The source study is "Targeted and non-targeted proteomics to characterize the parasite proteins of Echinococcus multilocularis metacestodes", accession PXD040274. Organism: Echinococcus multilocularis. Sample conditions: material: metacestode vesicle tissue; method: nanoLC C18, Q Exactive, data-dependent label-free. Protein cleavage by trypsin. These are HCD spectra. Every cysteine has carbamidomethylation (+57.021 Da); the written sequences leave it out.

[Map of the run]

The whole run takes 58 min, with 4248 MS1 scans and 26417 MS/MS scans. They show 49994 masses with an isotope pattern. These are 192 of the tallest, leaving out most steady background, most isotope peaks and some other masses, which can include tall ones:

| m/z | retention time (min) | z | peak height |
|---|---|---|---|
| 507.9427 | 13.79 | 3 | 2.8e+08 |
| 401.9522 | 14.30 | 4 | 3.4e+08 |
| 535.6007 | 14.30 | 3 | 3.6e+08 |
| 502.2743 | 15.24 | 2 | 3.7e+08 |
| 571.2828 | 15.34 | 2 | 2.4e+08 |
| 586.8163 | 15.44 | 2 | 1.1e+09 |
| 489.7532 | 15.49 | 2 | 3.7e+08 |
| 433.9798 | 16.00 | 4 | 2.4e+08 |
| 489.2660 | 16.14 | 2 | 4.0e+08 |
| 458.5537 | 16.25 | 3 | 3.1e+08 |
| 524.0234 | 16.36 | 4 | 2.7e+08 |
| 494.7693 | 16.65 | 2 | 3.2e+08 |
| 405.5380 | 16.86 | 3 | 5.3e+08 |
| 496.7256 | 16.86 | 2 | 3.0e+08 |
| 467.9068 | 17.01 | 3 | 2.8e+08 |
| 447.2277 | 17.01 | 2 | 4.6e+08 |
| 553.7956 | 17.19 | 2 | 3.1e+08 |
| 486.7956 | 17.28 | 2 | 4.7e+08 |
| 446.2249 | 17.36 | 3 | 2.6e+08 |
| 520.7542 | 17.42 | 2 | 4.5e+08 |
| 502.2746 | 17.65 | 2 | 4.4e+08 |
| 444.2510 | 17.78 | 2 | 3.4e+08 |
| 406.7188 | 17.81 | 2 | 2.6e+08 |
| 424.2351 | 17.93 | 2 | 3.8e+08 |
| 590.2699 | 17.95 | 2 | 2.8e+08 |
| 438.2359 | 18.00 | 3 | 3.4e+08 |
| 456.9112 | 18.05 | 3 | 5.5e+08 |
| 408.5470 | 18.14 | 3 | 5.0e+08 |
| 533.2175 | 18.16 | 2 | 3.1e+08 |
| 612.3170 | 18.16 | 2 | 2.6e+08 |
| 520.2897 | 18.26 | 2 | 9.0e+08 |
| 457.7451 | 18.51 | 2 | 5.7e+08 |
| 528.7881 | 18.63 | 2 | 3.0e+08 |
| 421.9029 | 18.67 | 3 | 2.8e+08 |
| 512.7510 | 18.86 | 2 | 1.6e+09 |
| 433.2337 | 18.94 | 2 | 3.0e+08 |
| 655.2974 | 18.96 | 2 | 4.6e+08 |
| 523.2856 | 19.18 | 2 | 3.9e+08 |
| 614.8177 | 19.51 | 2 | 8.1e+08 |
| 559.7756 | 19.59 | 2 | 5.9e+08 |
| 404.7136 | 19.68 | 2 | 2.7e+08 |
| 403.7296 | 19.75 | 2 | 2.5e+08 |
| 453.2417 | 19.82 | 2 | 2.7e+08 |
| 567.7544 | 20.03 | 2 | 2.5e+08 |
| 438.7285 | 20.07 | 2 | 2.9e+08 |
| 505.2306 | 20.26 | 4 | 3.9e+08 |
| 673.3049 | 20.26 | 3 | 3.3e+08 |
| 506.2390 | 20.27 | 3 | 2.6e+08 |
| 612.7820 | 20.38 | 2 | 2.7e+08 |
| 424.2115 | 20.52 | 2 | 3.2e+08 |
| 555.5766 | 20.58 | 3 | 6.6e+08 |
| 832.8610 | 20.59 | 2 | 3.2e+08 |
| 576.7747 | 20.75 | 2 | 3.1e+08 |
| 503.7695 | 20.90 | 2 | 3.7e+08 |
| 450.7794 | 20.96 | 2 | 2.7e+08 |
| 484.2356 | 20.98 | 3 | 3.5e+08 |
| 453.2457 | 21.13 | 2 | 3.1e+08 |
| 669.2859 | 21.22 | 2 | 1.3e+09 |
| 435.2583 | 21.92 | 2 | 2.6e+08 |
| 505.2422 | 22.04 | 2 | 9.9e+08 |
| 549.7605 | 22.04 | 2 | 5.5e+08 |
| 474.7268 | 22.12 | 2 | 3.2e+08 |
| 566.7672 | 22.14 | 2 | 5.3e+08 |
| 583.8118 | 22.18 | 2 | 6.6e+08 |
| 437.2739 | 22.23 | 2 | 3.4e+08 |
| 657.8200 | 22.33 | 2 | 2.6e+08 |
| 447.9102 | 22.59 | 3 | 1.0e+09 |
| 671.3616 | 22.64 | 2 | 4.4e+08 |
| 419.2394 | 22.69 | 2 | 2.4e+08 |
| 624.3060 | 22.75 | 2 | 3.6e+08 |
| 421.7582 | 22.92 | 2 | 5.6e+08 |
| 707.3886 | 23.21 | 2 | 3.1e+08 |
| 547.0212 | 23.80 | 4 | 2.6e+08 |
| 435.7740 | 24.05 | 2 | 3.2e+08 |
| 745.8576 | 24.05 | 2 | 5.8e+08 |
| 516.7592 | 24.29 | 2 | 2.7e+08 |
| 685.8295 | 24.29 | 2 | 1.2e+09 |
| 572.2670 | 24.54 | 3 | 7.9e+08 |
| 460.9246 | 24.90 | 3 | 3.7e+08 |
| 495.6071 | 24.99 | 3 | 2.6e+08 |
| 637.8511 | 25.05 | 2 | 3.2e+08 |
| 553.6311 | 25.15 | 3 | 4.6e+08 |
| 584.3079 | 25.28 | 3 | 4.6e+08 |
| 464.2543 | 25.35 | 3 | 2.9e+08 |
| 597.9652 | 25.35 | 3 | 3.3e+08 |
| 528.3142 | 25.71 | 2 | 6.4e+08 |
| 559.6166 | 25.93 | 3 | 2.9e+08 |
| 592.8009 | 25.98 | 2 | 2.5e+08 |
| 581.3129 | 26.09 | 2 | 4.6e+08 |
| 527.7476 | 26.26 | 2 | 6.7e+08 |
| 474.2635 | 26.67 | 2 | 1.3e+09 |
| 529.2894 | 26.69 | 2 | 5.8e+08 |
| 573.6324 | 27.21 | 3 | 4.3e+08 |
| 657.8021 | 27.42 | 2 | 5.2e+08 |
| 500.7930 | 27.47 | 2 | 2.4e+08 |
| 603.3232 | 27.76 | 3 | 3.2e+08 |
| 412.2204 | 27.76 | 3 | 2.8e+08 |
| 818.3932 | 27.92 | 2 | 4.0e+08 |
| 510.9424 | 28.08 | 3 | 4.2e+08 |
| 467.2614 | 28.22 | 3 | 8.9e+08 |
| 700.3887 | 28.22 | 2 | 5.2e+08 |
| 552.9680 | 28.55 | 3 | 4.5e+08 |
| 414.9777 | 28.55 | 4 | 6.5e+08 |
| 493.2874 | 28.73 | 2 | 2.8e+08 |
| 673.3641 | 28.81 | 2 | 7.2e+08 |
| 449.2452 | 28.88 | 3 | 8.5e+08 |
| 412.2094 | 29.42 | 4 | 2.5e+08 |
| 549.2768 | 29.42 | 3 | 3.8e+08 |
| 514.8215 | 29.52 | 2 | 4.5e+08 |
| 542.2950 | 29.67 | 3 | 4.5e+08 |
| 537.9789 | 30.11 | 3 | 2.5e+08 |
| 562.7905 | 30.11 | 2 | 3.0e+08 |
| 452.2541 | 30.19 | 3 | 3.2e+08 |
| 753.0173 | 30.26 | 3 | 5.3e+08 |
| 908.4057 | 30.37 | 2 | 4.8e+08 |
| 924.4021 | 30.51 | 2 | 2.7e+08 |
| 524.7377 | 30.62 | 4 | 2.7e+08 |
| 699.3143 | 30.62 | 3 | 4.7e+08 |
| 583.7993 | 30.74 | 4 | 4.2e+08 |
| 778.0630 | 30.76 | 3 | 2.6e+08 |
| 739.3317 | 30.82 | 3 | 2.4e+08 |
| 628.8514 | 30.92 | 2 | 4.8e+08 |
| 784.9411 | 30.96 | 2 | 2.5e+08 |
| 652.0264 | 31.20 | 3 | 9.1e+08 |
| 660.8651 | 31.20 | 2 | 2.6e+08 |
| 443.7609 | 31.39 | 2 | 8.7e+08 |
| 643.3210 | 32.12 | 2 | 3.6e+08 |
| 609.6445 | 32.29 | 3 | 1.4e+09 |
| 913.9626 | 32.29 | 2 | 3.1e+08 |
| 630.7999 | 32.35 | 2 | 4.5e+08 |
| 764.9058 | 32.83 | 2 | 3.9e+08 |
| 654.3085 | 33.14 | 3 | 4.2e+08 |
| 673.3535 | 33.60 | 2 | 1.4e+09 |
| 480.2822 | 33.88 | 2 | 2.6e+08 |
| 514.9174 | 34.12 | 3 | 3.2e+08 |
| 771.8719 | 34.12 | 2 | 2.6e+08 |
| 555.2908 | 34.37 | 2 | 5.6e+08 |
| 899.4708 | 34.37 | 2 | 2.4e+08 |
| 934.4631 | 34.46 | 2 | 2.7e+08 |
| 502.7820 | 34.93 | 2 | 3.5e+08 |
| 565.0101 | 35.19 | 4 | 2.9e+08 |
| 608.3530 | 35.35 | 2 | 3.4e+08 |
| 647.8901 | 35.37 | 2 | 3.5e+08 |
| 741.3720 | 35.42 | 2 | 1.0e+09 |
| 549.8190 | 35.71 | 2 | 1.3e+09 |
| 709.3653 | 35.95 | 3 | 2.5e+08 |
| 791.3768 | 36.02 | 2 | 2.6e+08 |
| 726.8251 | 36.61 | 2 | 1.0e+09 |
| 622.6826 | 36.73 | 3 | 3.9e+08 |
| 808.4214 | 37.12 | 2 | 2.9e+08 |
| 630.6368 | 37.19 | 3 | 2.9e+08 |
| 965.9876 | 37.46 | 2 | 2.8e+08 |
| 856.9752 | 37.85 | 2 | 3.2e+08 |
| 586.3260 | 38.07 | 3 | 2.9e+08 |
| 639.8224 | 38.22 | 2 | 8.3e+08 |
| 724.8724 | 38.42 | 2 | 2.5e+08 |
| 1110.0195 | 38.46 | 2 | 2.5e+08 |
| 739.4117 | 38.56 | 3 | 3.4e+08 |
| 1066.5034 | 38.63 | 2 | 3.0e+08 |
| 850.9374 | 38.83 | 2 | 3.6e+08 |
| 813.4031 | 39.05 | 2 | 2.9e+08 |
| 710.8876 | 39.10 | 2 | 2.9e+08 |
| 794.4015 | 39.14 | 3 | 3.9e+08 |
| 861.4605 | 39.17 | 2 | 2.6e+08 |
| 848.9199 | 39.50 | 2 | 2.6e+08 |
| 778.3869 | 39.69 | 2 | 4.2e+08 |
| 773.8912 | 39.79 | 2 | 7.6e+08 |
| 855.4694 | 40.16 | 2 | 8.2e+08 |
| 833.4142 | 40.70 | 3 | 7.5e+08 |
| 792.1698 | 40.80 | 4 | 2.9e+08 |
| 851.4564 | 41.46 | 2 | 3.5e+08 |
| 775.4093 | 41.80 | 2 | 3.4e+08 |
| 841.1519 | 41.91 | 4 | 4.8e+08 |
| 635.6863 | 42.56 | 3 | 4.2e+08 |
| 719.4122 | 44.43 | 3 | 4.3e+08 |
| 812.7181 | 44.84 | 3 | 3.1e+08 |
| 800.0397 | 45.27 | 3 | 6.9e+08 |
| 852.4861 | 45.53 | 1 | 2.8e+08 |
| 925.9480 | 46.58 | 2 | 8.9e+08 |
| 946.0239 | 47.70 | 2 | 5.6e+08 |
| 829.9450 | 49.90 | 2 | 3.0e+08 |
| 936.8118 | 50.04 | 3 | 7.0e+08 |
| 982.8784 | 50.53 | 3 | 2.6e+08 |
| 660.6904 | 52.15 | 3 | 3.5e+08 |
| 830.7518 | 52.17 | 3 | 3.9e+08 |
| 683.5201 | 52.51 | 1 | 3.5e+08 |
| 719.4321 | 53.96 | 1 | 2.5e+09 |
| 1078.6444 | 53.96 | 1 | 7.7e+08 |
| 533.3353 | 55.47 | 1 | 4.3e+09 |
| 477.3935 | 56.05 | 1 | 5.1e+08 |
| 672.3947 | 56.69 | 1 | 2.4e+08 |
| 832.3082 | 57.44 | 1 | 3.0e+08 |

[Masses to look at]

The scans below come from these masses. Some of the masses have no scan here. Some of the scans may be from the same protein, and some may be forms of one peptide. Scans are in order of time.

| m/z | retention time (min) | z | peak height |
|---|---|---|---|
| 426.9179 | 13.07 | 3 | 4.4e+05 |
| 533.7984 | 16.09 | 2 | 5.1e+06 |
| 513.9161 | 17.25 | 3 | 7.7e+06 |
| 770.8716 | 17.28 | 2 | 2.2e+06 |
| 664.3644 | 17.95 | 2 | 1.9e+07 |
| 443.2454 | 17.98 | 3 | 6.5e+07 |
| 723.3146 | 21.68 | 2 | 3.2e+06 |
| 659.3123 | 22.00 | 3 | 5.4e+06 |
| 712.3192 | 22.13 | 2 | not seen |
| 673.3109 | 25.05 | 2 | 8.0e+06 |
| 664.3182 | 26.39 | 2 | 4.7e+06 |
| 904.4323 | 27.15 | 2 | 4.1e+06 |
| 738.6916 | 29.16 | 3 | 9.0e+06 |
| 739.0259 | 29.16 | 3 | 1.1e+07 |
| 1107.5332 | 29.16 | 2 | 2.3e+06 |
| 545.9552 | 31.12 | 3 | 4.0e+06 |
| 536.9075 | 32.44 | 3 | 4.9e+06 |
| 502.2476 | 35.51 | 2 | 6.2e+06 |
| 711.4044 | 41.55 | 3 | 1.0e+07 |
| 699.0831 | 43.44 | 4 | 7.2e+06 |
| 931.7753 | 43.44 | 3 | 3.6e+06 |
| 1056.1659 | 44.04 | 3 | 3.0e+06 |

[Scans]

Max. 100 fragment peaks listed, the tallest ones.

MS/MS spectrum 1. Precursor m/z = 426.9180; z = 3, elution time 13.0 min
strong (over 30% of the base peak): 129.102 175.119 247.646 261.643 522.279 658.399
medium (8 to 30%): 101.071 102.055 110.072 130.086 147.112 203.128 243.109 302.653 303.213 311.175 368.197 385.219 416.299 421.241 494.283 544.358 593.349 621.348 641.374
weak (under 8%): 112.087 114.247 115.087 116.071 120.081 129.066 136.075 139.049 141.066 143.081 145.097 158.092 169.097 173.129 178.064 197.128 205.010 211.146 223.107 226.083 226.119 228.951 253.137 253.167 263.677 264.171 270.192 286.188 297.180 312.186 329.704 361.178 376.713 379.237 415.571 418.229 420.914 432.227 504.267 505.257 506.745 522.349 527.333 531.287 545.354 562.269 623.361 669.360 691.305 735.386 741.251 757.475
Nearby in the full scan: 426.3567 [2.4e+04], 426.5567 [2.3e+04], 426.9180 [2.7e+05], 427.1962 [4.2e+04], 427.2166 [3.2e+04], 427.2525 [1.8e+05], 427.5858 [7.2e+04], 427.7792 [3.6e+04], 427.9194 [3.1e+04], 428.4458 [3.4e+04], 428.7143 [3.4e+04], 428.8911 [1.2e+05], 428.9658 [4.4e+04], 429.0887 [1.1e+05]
Putative IDs:
- LRDHVNQIKR, probability 99%
Protein: Expressed conserved protein (EmuJ_000573000, A0A068Y567)
Peak assignments:
- b4, 522.28
- y1, 175.12
- y5, 658.40
- b4++, 261.64
- y4, 544.36
- y5-NH3, 641.37
- parent-NH3+++, 421.24
- b3, 385.22
- imm(H), 110.07
- a4, 494.28
- y2, 303.21
- y3, 416.30
- b6++, 368.20
- imm(Q), 101.07
- b5, 621.35
- b5++, 311.18
- a5, 593.35
- int. NQ, 243.11
- b6, 735.39
- b2-NH3, 253.17
- b4-NH3, 505.26
- y4-NH3, 527.33
- b4-H2O, 504.27
- b7++, 432.23
- y5++, 329.70
- y1-NH3, 158.09
- y2-NH3, 286.19
- imm(R-NH3), 112.09
- y4-NH3++, 264.17
- y6, 757.48
- y6++, 379.24
- b2, 270.19
- parent-H2O+++, 420.91

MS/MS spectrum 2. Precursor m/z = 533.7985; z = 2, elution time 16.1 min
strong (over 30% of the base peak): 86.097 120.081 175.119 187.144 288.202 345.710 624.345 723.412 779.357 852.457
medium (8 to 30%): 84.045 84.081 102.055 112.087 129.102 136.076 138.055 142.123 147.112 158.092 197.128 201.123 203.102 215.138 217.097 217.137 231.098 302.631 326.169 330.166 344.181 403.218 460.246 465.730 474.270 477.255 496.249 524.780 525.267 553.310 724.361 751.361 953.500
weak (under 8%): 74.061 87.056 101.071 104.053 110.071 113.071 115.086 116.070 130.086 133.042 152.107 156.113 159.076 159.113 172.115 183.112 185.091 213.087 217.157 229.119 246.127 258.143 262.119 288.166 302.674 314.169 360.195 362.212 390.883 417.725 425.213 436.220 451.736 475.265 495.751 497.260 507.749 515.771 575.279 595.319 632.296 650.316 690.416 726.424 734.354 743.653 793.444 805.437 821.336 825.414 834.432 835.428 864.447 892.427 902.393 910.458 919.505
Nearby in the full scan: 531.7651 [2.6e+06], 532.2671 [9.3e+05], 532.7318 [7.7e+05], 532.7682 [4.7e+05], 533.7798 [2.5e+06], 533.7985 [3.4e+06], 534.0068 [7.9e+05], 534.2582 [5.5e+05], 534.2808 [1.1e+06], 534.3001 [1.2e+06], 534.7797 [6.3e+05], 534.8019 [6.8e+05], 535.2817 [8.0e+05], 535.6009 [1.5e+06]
Putative IDs:
- ITEVASYRK, probability 99%
Protein: Expressed conserved protein (EmuJ_000573000, A0A068Y567)
Peak assignments:
- imm(L/I), 86.10
- y5, 624.35
- a2, 187.14
- y6, 723.41
- y7, 852.46
- b2-H2O, 197.13
- b3-H2O, 326.17
- b2, 215.14
- y4, 553.31
- y1-H2O, 129.10
- imm(E), 102.06
- imm(K-NH3), 84.08
- y8, 953.50
- imm(Y), 136.08
- imm(E-H2O), 84.05
- y8++, 477.26
- y1, 147.11
- int. TEV, 330.17
- imm(R-NH3), 112.09
- b3, 344.18
- y7-H2O++, 417.73
- imm(T), 74.06
- y1-NH3, 130.09
- y6++, 362.21
- y7-NH3, 835.43
- b8-H2O++, 451.74
- int. VAS, 258.14

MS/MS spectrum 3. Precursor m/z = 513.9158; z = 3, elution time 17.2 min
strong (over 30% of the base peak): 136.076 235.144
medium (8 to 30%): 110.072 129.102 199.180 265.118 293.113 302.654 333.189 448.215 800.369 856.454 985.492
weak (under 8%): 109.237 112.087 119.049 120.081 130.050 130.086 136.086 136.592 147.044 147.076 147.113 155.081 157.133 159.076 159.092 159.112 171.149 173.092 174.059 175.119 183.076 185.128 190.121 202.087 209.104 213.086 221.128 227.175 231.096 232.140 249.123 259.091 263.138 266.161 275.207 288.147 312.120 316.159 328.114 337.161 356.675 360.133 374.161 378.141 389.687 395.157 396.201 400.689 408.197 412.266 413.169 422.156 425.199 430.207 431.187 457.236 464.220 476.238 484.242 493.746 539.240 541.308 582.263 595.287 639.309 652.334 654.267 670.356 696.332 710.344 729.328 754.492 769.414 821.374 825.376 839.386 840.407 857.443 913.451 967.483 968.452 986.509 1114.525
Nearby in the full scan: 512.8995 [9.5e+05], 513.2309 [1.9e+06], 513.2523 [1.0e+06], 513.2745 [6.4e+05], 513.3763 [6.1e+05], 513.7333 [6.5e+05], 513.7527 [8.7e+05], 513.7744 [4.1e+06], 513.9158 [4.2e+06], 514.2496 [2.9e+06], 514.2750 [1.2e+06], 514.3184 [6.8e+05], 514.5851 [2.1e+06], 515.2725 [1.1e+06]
Putative IDs:
- YVYEESVEEHKK, probability 99%
Protein: Expressed conserved protein (EmuJ_000573000, A0A068Y567)
Peak assignments:
- imm(Y), 136.08
- a2, 235.14
- int. YE-CO, 265.12
- int. YE, 293.11
- y1-H2O, 129.10
- imm(H), 110.07
- y8, 985.49
- y7, 856.45
- y1, 147.11
- b2, 263.14
- y5, 670.36
- y3, 412.27
- y9, 1114.53
- y2, 275.21
- int. HK, 266.16
- y6, 769.41
- y5-H2O, 652.33
- y4, 541.31
- y1-NH3, 130.09
- y8-H2O, 967.48
- y10++, 639.31
- int. EE, 259.09
- int. YEE, 422.16
- int. EE-CO, 231.10
- y8-H2O++, 484.24
Apparently also in the isolation window: EAETFDTGR [z=2] - y1 175.12, y2 232.14, y3 333.19, y4 448.22, y5 595.29, y6 696.33, y7 825.38

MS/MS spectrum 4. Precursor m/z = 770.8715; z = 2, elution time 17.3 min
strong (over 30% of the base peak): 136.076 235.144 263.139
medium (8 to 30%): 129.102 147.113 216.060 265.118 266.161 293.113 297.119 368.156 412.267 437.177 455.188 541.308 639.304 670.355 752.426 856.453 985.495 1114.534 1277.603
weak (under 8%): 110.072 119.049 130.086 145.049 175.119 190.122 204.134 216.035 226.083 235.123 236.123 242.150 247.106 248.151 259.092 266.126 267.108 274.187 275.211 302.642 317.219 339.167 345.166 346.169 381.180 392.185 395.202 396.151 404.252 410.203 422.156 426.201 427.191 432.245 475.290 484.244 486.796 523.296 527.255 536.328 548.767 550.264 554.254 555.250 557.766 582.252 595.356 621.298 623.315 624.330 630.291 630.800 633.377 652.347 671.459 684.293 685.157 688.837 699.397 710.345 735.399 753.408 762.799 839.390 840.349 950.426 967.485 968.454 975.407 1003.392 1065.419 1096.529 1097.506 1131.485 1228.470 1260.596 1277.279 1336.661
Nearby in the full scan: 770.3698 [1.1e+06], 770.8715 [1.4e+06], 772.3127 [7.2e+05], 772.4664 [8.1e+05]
Putative IDs:
- YVYEESVEEHKK isolated at M+1, probability 99%
Protein: Expressed conserved protein (EmuJ_000573000, A0A068Y567)
Peak assignments:
- imm(Y), 136.08
- a2, 235.14
- b2, 263.14
- y10, 1277.60
- y8, 985.50
- int. YE, 293.11
- y9, 1114.53
- y7, 856.45
- int. YE-CO, 265.12
- y3, 412.27
- y10++, 639.30
- int. HK, 266.16
- y1-H2O, 129.10
- y5, 670.36
- y1, 147.11
- y4, 541.31
- imm(H), 110.07
- int. YEE, 422.16
- y2, 275.21
- y1-NH3, 130.09
- y8-H2O, 967.49
- b3, 426.20
- y8-NH3, 968.45
- y9-H2O, 1096.53
- y9-H2O++, 548.77
- y5-H2O, 652.35
- y8-H2O++, 484.24
- int. EE, 259.09
- y9++, 557.77
- b4, 555.25
- int. EHK, 395.20
- y4-H2O, 523.30
- y10-NH3++, 630.80
- int. EH, 267.11
- y10-H2O++, 630.29
- y10-NH3, 1260.60
- int. EEH, 396.15
- y9-NH3, 1097.51
- y11++, 688.84
- b5, 684.29

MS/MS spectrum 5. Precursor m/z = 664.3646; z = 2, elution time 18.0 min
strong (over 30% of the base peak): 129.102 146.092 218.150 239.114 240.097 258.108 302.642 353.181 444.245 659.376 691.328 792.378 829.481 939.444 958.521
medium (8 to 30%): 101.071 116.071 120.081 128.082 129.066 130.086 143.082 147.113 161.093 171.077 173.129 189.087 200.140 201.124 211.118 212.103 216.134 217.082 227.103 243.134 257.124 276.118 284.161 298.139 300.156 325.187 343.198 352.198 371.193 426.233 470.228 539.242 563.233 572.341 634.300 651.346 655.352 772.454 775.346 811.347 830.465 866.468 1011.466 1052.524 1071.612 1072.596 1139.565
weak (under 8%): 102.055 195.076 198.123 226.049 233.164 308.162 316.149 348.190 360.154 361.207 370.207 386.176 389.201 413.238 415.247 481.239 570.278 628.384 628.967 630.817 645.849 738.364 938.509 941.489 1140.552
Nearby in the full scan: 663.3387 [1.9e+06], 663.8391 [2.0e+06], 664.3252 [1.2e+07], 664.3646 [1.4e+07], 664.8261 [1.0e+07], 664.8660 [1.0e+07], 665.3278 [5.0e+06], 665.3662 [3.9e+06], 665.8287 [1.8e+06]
Putative IDs:
- QQLEGLSKPEAK, probability 99%
Protein: Expressed conserved protein (EmuJ_000573000, A0A068Y567)
Peak assignments:
- b2-NH3, 240.10
- y4, 444.25
- y2, 218.15
- y8, 829.48
- y1-H2O, 129.10
- b3-NH3, 353.18
- y9, 958.52
- b2-H2O, 239.11
- y6, 659.38
- b2, 257.12
- y10, 1071.61
- parent-H2O++, 655.35
- y2-NH3, 201.12
- y1, 147.11
- int. QLE, 371.19
- int. LEG, 300.16
- int. PEA, 298.14
- b8-H2O, 866.47
- b3-H2O, 352.20
- y1-NH3, 130.09
- y4-H2O, 426.23
- y7, 772.45
- a1, 101.07
- b5-NH3, 539.24
- y5, 572.34
- b6-H2O, 651.35
- y2-H2O, 200.14
- b3, 370.21
- b4-H2O, 481.24
- imm(E), 102.06
- y9-NH3, 941.49
- int. LEGL, 413.24
- y8++, 415.25
Apparently also in the isolation window: STSLFTGGNCRK [z=2] - b2 189.09, b3 276.12, b4 389.20, y6 691.33, y7 792.38, y8 939.44, y9 1052.52, y10 1139.57

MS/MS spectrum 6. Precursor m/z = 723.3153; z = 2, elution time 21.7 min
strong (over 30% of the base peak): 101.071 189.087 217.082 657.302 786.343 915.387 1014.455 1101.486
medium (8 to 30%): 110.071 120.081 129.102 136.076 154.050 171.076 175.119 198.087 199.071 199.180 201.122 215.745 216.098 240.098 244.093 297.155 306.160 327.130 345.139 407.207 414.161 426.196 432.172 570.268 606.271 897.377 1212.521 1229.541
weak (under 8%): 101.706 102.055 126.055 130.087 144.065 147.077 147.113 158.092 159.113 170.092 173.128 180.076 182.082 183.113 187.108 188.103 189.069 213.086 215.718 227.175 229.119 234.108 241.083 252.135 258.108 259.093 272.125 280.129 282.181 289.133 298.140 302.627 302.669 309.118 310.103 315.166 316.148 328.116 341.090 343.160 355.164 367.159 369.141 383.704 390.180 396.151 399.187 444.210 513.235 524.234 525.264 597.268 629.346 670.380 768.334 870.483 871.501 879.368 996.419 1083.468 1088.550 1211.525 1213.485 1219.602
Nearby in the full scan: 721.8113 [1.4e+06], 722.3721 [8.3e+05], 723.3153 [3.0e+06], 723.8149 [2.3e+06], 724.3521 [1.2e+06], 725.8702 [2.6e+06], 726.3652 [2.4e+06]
Putative IDs:
- SEQSVEESYTMR, probability 99%
Protein: Expressed conserved protein (EmuJ_000573000, A0A068Y567)
Peak assignments:
- y7, 915.39
- y9, 1101.49
- y5, 657.30
- imm(Q), 101.07
- b2, 217.08
- a2, 189.09
- y6, 786.34
- y8, 1014.46
- y10-H2O++, 606.27
- y1, 175.12
- b4-H2O, 414.16
- int. QS-H2O, 198.09
- b3, 345.14
- int. QS, 216.10
- y3, 407.21
- y4, 570.27
- y10, 1229.54
- b2-H2O, 199.07
- b3-H2O, 327.13
- int. QSV-H2O, 297.16
- y10-NH3, 1212.52
- int. VE-CO, 201.12
- y7-H2O, 897.38
- imm(Y), 136.08
- b4, 432.17
- int. EQ-H2O, 240.10
- y2, 306.16
- b5-H2O, 513.24
- int. EQSV, 444.21
- imm(E), 102.06
- int. SVE-H2O, 298.14
- y6-H2O, 768.33
- y3-NH3, 390.18
- y2-NH3, 289.13
- int. QSV, 315.17
- int. EE, 259.09
- int. VE, 229.12
- y10-H2O, 1211.53
- int. QS-CO, 188.10
- int. EQ, 258.11
- y9-H2O, 1083.47
- int. EE-H2O, 241.08
- int. SV, 187.11
- int. SVE, 316.15
- b3-NH3, 328.12
- int. SV-CO, 159.11
- y1-NH3, 158.09

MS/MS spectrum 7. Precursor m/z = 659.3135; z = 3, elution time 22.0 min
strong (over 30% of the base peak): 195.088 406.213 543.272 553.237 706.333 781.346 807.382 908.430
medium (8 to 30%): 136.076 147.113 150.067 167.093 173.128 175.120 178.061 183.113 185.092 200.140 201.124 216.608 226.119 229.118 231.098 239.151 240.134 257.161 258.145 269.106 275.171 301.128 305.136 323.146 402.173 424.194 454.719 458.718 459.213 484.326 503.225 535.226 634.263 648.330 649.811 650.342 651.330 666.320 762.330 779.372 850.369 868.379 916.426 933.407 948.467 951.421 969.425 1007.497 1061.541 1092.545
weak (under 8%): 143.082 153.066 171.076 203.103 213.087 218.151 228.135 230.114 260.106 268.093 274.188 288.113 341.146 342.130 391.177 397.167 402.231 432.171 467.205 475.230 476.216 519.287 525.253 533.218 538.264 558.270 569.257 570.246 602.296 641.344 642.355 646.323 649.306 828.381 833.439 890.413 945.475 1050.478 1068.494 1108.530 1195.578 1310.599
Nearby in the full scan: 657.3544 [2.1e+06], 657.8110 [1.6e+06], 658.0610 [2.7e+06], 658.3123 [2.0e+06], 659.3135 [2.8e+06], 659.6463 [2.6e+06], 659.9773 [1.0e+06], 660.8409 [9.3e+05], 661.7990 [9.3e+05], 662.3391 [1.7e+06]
Putative IDs:
- GHQTELDSTVTTYHMQK, probability 99%
Protein: Expressed conserved protein (EmuJ_000573000, A0A068Y567)
Peak assignments:
- y7, 908.43
- b2, 195.09
- y4, 543.27
- y6, 807.38
- b7, 781.35
- b5, 553.24
- y5, 706.33
- y3, 406.21
- y8, 1007.50
- b9-H2O, 951.42
- b3, 323.15
- b6, 666.32
- a2, 167.09
- b8-H2O, 850.37
- y1, 147.11
- int. TV, 201.12
- int. TTYH, 503.23
- imm(Y), 136.08
- int. TV-CO, 173.13
- int. LD, 229.12
- b9, 969.43
- y2-NH3, 258.15
- b8, 868.38
- int. HM, 269.11
- y7++, 454.72
- b5-H2O, 535.23
- b4, 424.19
- y2, 275.17
- int. TT-H2O, 185.09
- int. TV-H2O, 183.11
- y2-H2O, 257.16
- b3-H2O, 305.14
- int. YH, 301.13
- int. TE, 231.10
- b7++, 391.18
- int. TT, 203.10
- y10, 1195.58
- int. YHM, 432.17
- int. MQ, 260.11
- int. QT, 230.11
- y7-H2O, 890.41
- int. HMQ, 397.17
- y11, 1310.60
- b9-H2O++, 476.22
- b10-H2O, 1050.48
- int. TYHM, 533.22
- b10, 1068.49
- int. TE-H2O, 213.09

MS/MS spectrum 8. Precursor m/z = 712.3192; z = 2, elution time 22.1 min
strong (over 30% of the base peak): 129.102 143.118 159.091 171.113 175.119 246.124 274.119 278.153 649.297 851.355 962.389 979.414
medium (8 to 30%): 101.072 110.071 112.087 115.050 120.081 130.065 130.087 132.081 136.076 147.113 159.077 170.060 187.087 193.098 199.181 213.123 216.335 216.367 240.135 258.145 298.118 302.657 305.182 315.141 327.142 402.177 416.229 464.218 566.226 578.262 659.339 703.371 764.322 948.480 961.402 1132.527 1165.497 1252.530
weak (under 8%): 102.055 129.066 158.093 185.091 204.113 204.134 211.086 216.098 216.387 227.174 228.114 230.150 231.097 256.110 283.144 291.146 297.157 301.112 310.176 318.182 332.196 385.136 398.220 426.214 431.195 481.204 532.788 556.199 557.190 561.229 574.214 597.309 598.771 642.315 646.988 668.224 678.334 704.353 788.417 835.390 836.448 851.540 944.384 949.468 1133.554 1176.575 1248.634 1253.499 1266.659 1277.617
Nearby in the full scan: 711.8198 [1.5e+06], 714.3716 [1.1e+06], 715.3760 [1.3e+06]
Putative IDs:
- VASWQSDANGEMK isolated at M+1, probability 99%
Protein: Expressed conserved protein (EmuJ_000573000, A0A068Y567)
Peak assignments:
- imm(W), 159.09
- y8, 851.36
- b2, 171.11
- int. SW-CO, 246.12
- y1-H2O, 129.10
- y9-NH3, 962.39
- a2, 143.12
- int. SW, 274.12
- y9, 979.41
- y6, 649.30
- y2, 278.15
- y1, 147.11
- b3, 258.15
- y4, 464.22
- y7, 764.32
- y5, 578.26
- imm(Q), 101.07
- y1-NH3, 130.09
- y11, 1252.53
- int. AS, 159.08
- y9-H2O, 961.40
- int. SWQ, 402.18
- b3-H2O, 240.14
- y10, 1165.50
- y9-H2O++, 481.20
- b4-H2O, 426.21
- int. SW-H2O, 256.11
- int. DAN, 301.11
- y5-NH3, 561.23
- a3, 230.15
- imm(E), 102.06
- int. QS, 216.10

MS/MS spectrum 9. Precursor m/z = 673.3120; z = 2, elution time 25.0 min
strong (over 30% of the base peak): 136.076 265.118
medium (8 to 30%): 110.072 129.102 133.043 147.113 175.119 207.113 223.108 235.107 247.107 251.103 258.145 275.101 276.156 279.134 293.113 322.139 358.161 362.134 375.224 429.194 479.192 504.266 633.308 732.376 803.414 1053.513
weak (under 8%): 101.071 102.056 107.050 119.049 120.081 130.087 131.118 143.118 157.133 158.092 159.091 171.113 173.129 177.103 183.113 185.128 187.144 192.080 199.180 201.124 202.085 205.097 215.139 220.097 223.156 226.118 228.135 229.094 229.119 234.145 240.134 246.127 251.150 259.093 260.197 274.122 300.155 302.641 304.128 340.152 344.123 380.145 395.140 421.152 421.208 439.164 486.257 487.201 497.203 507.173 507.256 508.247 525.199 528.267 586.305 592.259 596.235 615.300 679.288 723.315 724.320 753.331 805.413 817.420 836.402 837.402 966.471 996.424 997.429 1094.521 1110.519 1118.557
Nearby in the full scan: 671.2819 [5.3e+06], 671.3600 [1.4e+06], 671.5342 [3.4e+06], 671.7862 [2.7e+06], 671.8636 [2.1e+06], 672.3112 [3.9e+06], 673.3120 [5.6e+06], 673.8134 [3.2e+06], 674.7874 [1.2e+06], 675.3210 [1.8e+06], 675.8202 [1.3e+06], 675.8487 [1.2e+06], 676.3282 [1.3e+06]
Putative IDs:
- EYSYAVEEVEK, probability 99%
Protein: Expressed conserved protein (EmuJ_000573000, A0A068Y567)
Peak assignments:
- imm(Y), 136.08
- a2, 265.12
- y7, 803.41
- y6, 732.38
- int. YA-CO, 207.11
- int. YS-CO, 223.11
- int. YA, 235.11
- y1-H2O, 129.10
- y5, 633.31
- b3-H2O, 362.13
- y3, 375.22
- y1, 147.11
- y9, 1053.51
- int. VEE, 358.16
- b2-H2O, 275.10
- y2, 276.16
- y4, 504.27
- y2-H2O, 258.15
- int. YS, 251.10
- b2, 293.11
- int. SYA, 322.14
- int. VE, 229.12
- y8, 966.47
- int. EE, 259.09
- y1-NH3, 130.09
- a1, 102.06
- b4-H2O, 525.20
- int. AV-CO, 143.12
- int. VE-CO, 201.12
- b5-H2O, 596.24
- y4-H2O, 486.26
- y5-H2O, 615.30
- int. VEE-H2O, 340.15
- int. AVE, 300.16
- int. AV, 171.11
- int. EEVE, 487.20
- b3, 380.15
- int. SYA-H2O, 304.13
- int. SYAV, 421.21

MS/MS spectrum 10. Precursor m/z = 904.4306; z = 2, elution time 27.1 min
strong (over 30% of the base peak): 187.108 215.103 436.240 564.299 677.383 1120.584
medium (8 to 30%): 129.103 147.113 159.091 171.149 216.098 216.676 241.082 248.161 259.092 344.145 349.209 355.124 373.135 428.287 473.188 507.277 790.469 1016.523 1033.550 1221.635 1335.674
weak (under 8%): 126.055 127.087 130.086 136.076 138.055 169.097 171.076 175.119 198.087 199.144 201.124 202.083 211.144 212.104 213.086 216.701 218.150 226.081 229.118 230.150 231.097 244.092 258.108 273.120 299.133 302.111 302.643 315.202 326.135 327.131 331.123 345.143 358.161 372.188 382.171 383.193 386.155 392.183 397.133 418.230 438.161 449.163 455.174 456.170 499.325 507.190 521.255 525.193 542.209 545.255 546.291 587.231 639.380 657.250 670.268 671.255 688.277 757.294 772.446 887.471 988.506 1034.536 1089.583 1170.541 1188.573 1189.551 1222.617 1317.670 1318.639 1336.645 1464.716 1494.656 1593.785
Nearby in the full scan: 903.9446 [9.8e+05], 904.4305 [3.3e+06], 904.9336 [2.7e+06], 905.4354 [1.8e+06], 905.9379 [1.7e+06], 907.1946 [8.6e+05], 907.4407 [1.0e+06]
Putative IDs:
- DVEENTSQDILGASTTK, probability 99%
Protein: Expressed conserved protein (EmuJ_000573000, A0A068Y567)
Peak assignments:
- a2, 187.11
- y6, 564.30
- b2, 215.10
- y7, 677.38
- y4, 436.24
- y11, 1120.58
- b3, 344.15
- int. EE, 259.09
- y8, 790.47
- int. EE-H2O, 241.08
- y2, 248.16
- y10, 1033.55
- y3, 349.21
- y5, 507.28
- y13, 1335.67
- y12, 1221.64
- int. NT, 216.10
- y1, 147.11
- y1-H2O, 129.10
- int. EEN-H2O, 355.12
- y10-NH3, 1016.52
- b4, 473.19
- int. EEN, 373.14
- y13-NH3, 1318.64
- y1-NH3, 130.09
- int. ENT-H2O, 327.13
- int. EN, 244.09
- b6, 688.28
- y14, 1464.72
- int. VE, 229.12
- int. EN-H2O, 226.08
- int. SQD, 331.12
- int. ENT, 345.14
- y13-H2O, 1317.67
- int. EE-CO, 231.10
- y4-H2O, 418.23
- y2-H2O, 230.15
- int. NT-H2O, 198.09
- b6-H2O, 670.27
- y6-H2O, 546.29
- b5, 587.23
- b3-H2O, 326.14
- b7-H2O, 757.29
- b4-H2O, 455.17
- int. VE-CO, 201.12
- b6-NH3, 671.26
- int. VEE, 358.16

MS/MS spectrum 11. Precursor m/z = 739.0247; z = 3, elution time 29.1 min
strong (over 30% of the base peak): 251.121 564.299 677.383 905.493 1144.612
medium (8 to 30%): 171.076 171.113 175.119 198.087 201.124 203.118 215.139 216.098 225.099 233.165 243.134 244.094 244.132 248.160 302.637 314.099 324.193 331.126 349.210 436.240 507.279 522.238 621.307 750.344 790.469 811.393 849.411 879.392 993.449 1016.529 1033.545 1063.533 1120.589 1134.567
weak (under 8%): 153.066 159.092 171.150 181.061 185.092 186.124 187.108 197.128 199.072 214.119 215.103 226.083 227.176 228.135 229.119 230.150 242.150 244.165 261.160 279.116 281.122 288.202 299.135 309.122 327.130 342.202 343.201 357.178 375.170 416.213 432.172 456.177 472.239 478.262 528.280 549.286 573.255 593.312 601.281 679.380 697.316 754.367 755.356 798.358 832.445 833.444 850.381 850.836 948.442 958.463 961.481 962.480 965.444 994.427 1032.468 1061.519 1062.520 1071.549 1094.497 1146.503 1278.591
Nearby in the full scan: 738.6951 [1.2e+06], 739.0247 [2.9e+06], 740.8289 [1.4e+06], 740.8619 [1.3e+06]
Putative IDs:
- FMKDVEENTSQDILGASTTK isolated at M+1, probability 98%
Protein: Expressed conserved protein (EmuJ_000573000, A0A068Y567)
Peak assignments:
- y6, 564.30
- y7, 677.38
- y9, 905.49
- a2, 251.12
- int. NT, 216.10
- y8, 790.47
- y4, 436.24
- y2, 248.16
- y3, 349.21
- int. SQD, 331.13
- y5, 507.28
- y10, 1033.55
- b7, 879.39
- b6, 750.34
- int. EN, 244.09
- b5, 621.31
- y11, 1120.59
- int. VE-CO, 201.12
- int. NT-H2O, 198.09
- b4, 522.24
- y10-NH3, 1016.53
- int. LG, 171.11
- int. DV-CO, 187.11
- int. VE, 229.12
- int. KDV, 343.20
- b2, 279.12
- int. EN-H2O, 226.08
- int. KDVE, 472.24
- int. ENTS, 432.17
- int. DIL, 342.20
- y2-H2O, 230.15
- int. QDI, 357.18
- int. MKD, 375.17
- int. LGA, 242.15
- int. IL, 227.18
- int. DV, 215.10
- a5, 593.31

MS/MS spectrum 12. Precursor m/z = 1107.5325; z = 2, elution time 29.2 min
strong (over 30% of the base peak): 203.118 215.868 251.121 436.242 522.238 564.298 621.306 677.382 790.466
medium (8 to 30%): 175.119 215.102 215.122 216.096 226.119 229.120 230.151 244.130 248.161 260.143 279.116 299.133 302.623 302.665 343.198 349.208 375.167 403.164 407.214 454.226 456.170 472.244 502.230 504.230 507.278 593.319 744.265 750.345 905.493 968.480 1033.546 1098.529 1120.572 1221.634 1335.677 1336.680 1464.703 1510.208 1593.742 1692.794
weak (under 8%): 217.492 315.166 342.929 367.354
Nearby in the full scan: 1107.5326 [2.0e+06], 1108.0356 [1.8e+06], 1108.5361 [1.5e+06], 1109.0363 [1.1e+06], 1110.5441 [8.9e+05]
Relative to scan 10, this peptide measures about 406.20 Da heavier. Recurring here: that scan's y4, y5, y6, y7, y8, y10, y12 and y13. Moved by the same mass: scan 10's b2 to 621.31 (b5 here), b3 to 750.35 (b6 here).
Putative IDs:
- FMKDVEENTSQDILGASTTK, probability 99%
Protein: Expressed conserved protein (EmuJ_000573000, A0A068Y567)
Peak assignments:
- y6, 564.30
- b4, 522.24
- y4, 436.24
- y7, 677.38
- a2, 251.12
- b5, 621.31
- y8, 790.47
- y2, 248.16
- y3, 349.21
- int. KD, 244.13
- y5, 507.28
- b4-H2O, 504.23
- y9, 905.49
- y12, 1221.63
- y2-H2O, 230.15
- int. KDV, 343.20
- b2, 279.12
- int. KDVE, 472.24
- int. NT, 216.10
- y10, 1033.55
- b6, 750.35
- y13 iso1, 1336.68
- int. MK, 260.14
- y18++, 968.48
- y13, 1335.68
- int. VE, 229.12
- int. MKD, 375.17
- int. DV, 215.10
- parent-H2O++, 1098.53
- b3, 407.21

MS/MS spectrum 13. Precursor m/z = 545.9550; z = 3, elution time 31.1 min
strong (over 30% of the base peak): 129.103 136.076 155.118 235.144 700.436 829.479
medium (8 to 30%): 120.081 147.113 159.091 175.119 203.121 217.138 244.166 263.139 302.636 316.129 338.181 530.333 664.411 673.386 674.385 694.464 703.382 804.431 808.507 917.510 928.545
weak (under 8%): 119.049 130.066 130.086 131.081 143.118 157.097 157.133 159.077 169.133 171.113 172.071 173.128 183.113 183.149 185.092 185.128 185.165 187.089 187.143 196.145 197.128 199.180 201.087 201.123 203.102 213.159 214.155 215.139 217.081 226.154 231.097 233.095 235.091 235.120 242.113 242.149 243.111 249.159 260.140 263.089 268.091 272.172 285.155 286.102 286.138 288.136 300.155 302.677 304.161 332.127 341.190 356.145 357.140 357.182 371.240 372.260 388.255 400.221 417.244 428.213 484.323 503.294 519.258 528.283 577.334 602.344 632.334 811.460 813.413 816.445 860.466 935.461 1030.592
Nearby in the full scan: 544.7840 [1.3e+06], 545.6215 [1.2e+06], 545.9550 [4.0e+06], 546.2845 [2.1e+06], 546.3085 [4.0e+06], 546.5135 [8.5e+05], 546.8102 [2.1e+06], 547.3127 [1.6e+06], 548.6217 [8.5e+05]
Putative IDs:
- VMDTSALTIAEMKPK isolated at M+1, probability 90%
Protein: Expressed conserved protein (EmuJ_000573000, A0A068Y567)
Peak assignments:
- y1-H2O, 129.10
- a2, 203.12
- y2, 244.17
- y1, 147.11
- y6, 703.38
- y8, 917.51
- y1-NH3, 130.09
- y4, 503.29
- y9, 1030.59
- y3, 372.26
- y5, 632.33
- y7-NH3++, 400.22
- y2-H2O, 226.15

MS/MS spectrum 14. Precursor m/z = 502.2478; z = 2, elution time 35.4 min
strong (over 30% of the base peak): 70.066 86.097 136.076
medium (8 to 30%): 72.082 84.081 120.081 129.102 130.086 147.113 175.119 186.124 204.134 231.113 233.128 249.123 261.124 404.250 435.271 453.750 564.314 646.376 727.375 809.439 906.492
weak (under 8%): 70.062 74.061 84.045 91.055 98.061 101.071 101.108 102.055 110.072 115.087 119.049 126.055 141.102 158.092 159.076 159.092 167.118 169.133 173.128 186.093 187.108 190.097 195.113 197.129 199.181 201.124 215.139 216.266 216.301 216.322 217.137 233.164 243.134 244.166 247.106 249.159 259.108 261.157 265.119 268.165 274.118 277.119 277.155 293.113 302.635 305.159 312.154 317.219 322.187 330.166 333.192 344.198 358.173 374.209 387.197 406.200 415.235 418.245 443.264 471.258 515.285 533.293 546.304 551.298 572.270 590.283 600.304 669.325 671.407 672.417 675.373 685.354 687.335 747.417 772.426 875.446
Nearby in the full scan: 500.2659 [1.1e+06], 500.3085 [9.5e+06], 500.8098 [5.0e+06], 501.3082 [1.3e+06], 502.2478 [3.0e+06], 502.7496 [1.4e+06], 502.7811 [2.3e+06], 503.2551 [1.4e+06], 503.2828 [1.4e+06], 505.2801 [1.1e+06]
Putative IDs:
- EFYELFR, probability 99%
Protein: Expressed conserved protein (EmuJ_000573000, A0A068Y567)
Peak assignments:
- imm(Y), 136.08
- imm(L/I), 86.10
- imm(F), 120.08
- y1, 175.12
- y3, 435.27
- y4, 564.31
- a2, 249.12
- y5, 727.38
- y2, 322.19
- a1, 102.06
- imm(E-H2O), 84.05
- y2-NH3, 305.16
- y4-H2O, 546.30
- y1-NH3, 158.09
- int. YEL, 406.20
- b2, 277.12
- b2-H2O, 259.11
- y3-NH3, 418.25

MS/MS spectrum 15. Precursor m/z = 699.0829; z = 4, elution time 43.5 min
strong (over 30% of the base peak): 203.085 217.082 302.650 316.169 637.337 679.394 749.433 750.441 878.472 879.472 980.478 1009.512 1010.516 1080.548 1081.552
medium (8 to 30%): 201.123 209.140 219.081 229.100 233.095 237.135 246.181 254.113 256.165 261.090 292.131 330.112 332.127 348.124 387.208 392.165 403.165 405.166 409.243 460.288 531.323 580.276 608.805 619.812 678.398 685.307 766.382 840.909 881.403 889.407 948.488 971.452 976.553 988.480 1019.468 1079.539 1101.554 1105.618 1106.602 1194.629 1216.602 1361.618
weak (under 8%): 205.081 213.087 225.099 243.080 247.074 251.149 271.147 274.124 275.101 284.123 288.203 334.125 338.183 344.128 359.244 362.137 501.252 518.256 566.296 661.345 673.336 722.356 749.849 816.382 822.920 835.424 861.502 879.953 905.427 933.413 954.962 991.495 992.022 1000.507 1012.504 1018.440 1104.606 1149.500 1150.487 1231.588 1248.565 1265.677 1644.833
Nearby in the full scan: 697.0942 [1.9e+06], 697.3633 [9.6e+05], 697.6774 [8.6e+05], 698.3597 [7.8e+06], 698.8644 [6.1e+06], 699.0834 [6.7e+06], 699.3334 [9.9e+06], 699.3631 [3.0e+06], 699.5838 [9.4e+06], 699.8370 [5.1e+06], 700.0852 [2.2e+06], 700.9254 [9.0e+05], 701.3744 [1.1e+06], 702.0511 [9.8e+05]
Putative IDs:
- TDMETAYSHITDVIHVVDEPMYVK, probability 99%
Protein: Expressed conserved protein (EmuJ_000573000, A0A068Y567)
Peak assignments:
- y15++, 879.47
- b2, 217.08
- y8, 980.48
- y5, 637.34
- y9, 1079.54
- y10++, 608.81
- y10, 1216.60
- y6, 766.38
- y7, 881.40
- y3, 409.24
- y2, 246.18
- int. PMY, 392.17
- b3-H2O, 330.11
- b3, 348.12
- b10, 1149.50
- y17++, 991.50
- int. SHI, 338.18
- int. MET-H2O, 344.13
- y14, 1644.83
- y14++, 822.92
- int. MET, 362.14
- y17+++, 661.35
Apparently also in the isolation window: MAIAMEAFATALR [z=2] - b2 203.09, y2 288.20, b3 316.17, b4 387.21, y4 460.29, y5 531.32, y6 678.40, y7 749.43, y8 878.47, y9 1009.51, y10 1080.55

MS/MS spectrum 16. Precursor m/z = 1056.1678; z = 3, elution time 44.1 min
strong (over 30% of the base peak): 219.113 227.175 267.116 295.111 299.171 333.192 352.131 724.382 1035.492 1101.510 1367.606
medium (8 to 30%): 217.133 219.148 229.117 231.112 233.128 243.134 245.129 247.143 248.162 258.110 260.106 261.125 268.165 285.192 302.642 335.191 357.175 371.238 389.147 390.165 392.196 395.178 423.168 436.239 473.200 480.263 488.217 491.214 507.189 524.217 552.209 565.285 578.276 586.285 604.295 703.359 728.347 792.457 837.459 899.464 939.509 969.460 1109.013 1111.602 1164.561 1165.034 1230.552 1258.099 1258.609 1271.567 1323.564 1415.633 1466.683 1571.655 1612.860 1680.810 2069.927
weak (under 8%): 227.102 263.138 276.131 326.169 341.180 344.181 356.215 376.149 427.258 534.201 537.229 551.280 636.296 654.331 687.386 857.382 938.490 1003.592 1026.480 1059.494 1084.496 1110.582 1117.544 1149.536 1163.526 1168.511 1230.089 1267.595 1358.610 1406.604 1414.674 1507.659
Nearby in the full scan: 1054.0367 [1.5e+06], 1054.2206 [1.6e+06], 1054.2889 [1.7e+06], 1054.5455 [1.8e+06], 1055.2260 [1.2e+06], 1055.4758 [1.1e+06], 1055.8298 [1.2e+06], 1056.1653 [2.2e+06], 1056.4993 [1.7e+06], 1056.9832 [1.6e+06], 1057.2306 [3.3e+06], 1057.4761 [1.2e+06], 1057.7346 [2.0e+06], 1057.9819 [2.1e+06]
Putative IDs:
- YMGAEVGIQFPYETIVHEPFEYETSTK isolated at M+1, probability 95%
Protein: Expressed conserved protein (EmuJ_000573000, A0A068Y567)
Peak assignments:
- y9, 1101.51
- a2, 267.12
- b3, 352.13
- y17++, 1035.49
- y11, 1367.61
- int. GIQ, 299.17
- b2, 295.11
- int. GAE, 258.11
- y12, 1466.68
- y10, 1230.55
- y21++ iso1, 1258.61
- int. PYET, 491.21
- y4, 436.24
- int. PYE, 390.17
- y19-NH3++, 1164.56
- y3, 335.19
- y18++, 1109.01
- int. MGAE, 389.15
- int. GAEV, 357.18
- b5, 552.21
- int. MGA, 260.11
- y6, 728.35
- b4, 423.17
- int. PYETI, 604.30
- y21++, 1258.10
- a5, 524.22
- y5, 565.29
- y14, 1680.81
- y2, 248.16
- int. ETI-H2O, 326.17
- b5-H2O, 534.20
- y17-H2O++, 1026.48
- y9-NH3, 1084.50
- y7, 857.38
- int. ETI, 344.18

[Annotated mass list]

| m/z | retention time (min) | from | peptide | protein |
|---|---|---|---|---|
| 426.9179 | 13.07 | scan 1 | LRDHVNQIKR | Expressed conserved protein (A0A068Y567) |
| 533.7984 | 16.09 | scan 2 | ITEVASYRK | Expressed conserved protein (A0A068Y567) |
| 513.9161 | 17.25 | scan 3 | YVYEESVEEHKK | Expressed conserved protein (A0A068Y567) |
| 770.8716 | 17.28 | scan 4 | YVYEESVEEHKK isolated at M+1 | Expressed conserved protein (A0A068Y567) |
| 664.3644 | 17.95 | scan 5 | QQLEGLSKPEAK | Expressed conserved protein (A0A068Y567) |
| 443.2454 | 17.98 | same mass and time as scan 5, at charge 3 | QQLEGLSKPEAK | Expressed conserved protein (A0A068Y567) |
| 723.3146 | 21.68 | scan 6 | SEQSVEESYTMR | Expressed conserved protein (A0A068Y567) |
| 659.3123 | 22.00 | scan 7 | GHQTELDSTVTTYHMQK | Expressed conserved protein (A0A068Y567) |
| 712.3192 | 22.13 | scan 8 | VASWQSDANGEMK isolated at M+1 | Expressed conserved protein (A0A068Y567) |
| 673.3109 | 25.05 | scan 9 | EYSYAVEEVEK | Expressed conserved protein (A0A068Y567) |
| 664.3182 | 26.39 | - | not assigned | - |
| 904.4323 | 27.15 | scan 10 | DVEENTSQDILGASTTK | Expressed conserved protein (A0A068Y567) |
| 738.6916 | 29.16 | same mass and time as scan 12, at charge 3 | FMKDVEENTSQDILGASTTK | Expressed conserved protein (A0A068Y567) |
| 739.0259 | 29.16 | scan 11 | FMKDVEENTSQDILGASTTK isolated at M+1 | Expressed conserved protein (A0A068Y567) |
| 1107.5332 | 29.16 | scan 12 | FMKDVEENTSQDILGASTTK | Expressed conserved protein (A0A068Y567) |
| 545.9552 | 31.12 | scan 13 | VMDTSALTIAEMKPK isolated at M+1 | Expressed conserved protein (A0A068Y567) |
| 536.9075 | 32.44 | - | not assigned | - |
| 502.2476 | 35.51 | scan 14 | EFYELFR | Expressed conserved protein (A0A068Y567) |
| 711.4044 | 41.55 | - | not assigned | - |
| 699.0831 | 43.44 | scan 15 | TDMETAYSHITDVIHVVDEPMYVK | Expressed conserved protein (A0A068Y567) |
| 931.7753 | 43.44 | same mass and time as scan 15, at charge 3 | TDMETAYSHITDVIHVVDEPMYVK | Expressed conserved protein (A0A068Y567) |
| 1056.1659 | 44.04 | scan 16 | YMGAEVGIQFPYETIVHEPFEYETSTK isolated at M+1 | Expressed conserved protein (A0A068Y567) |

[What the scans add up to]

- Scans 1, 2, 3, 4, 5, 6, 7, 8, 9, 10, 11, 12, 13, 14, 15 and 16: 14 peptides of Expressed conserved protein (EmuJ_000573000, A0A068Y567). These scans cover residues 499-507, 512-541, 548-559, 800-812, 1534-1548, 2477-2483, 2526-2575, 2638-2678 and 2702-2713 of its 3245 residues.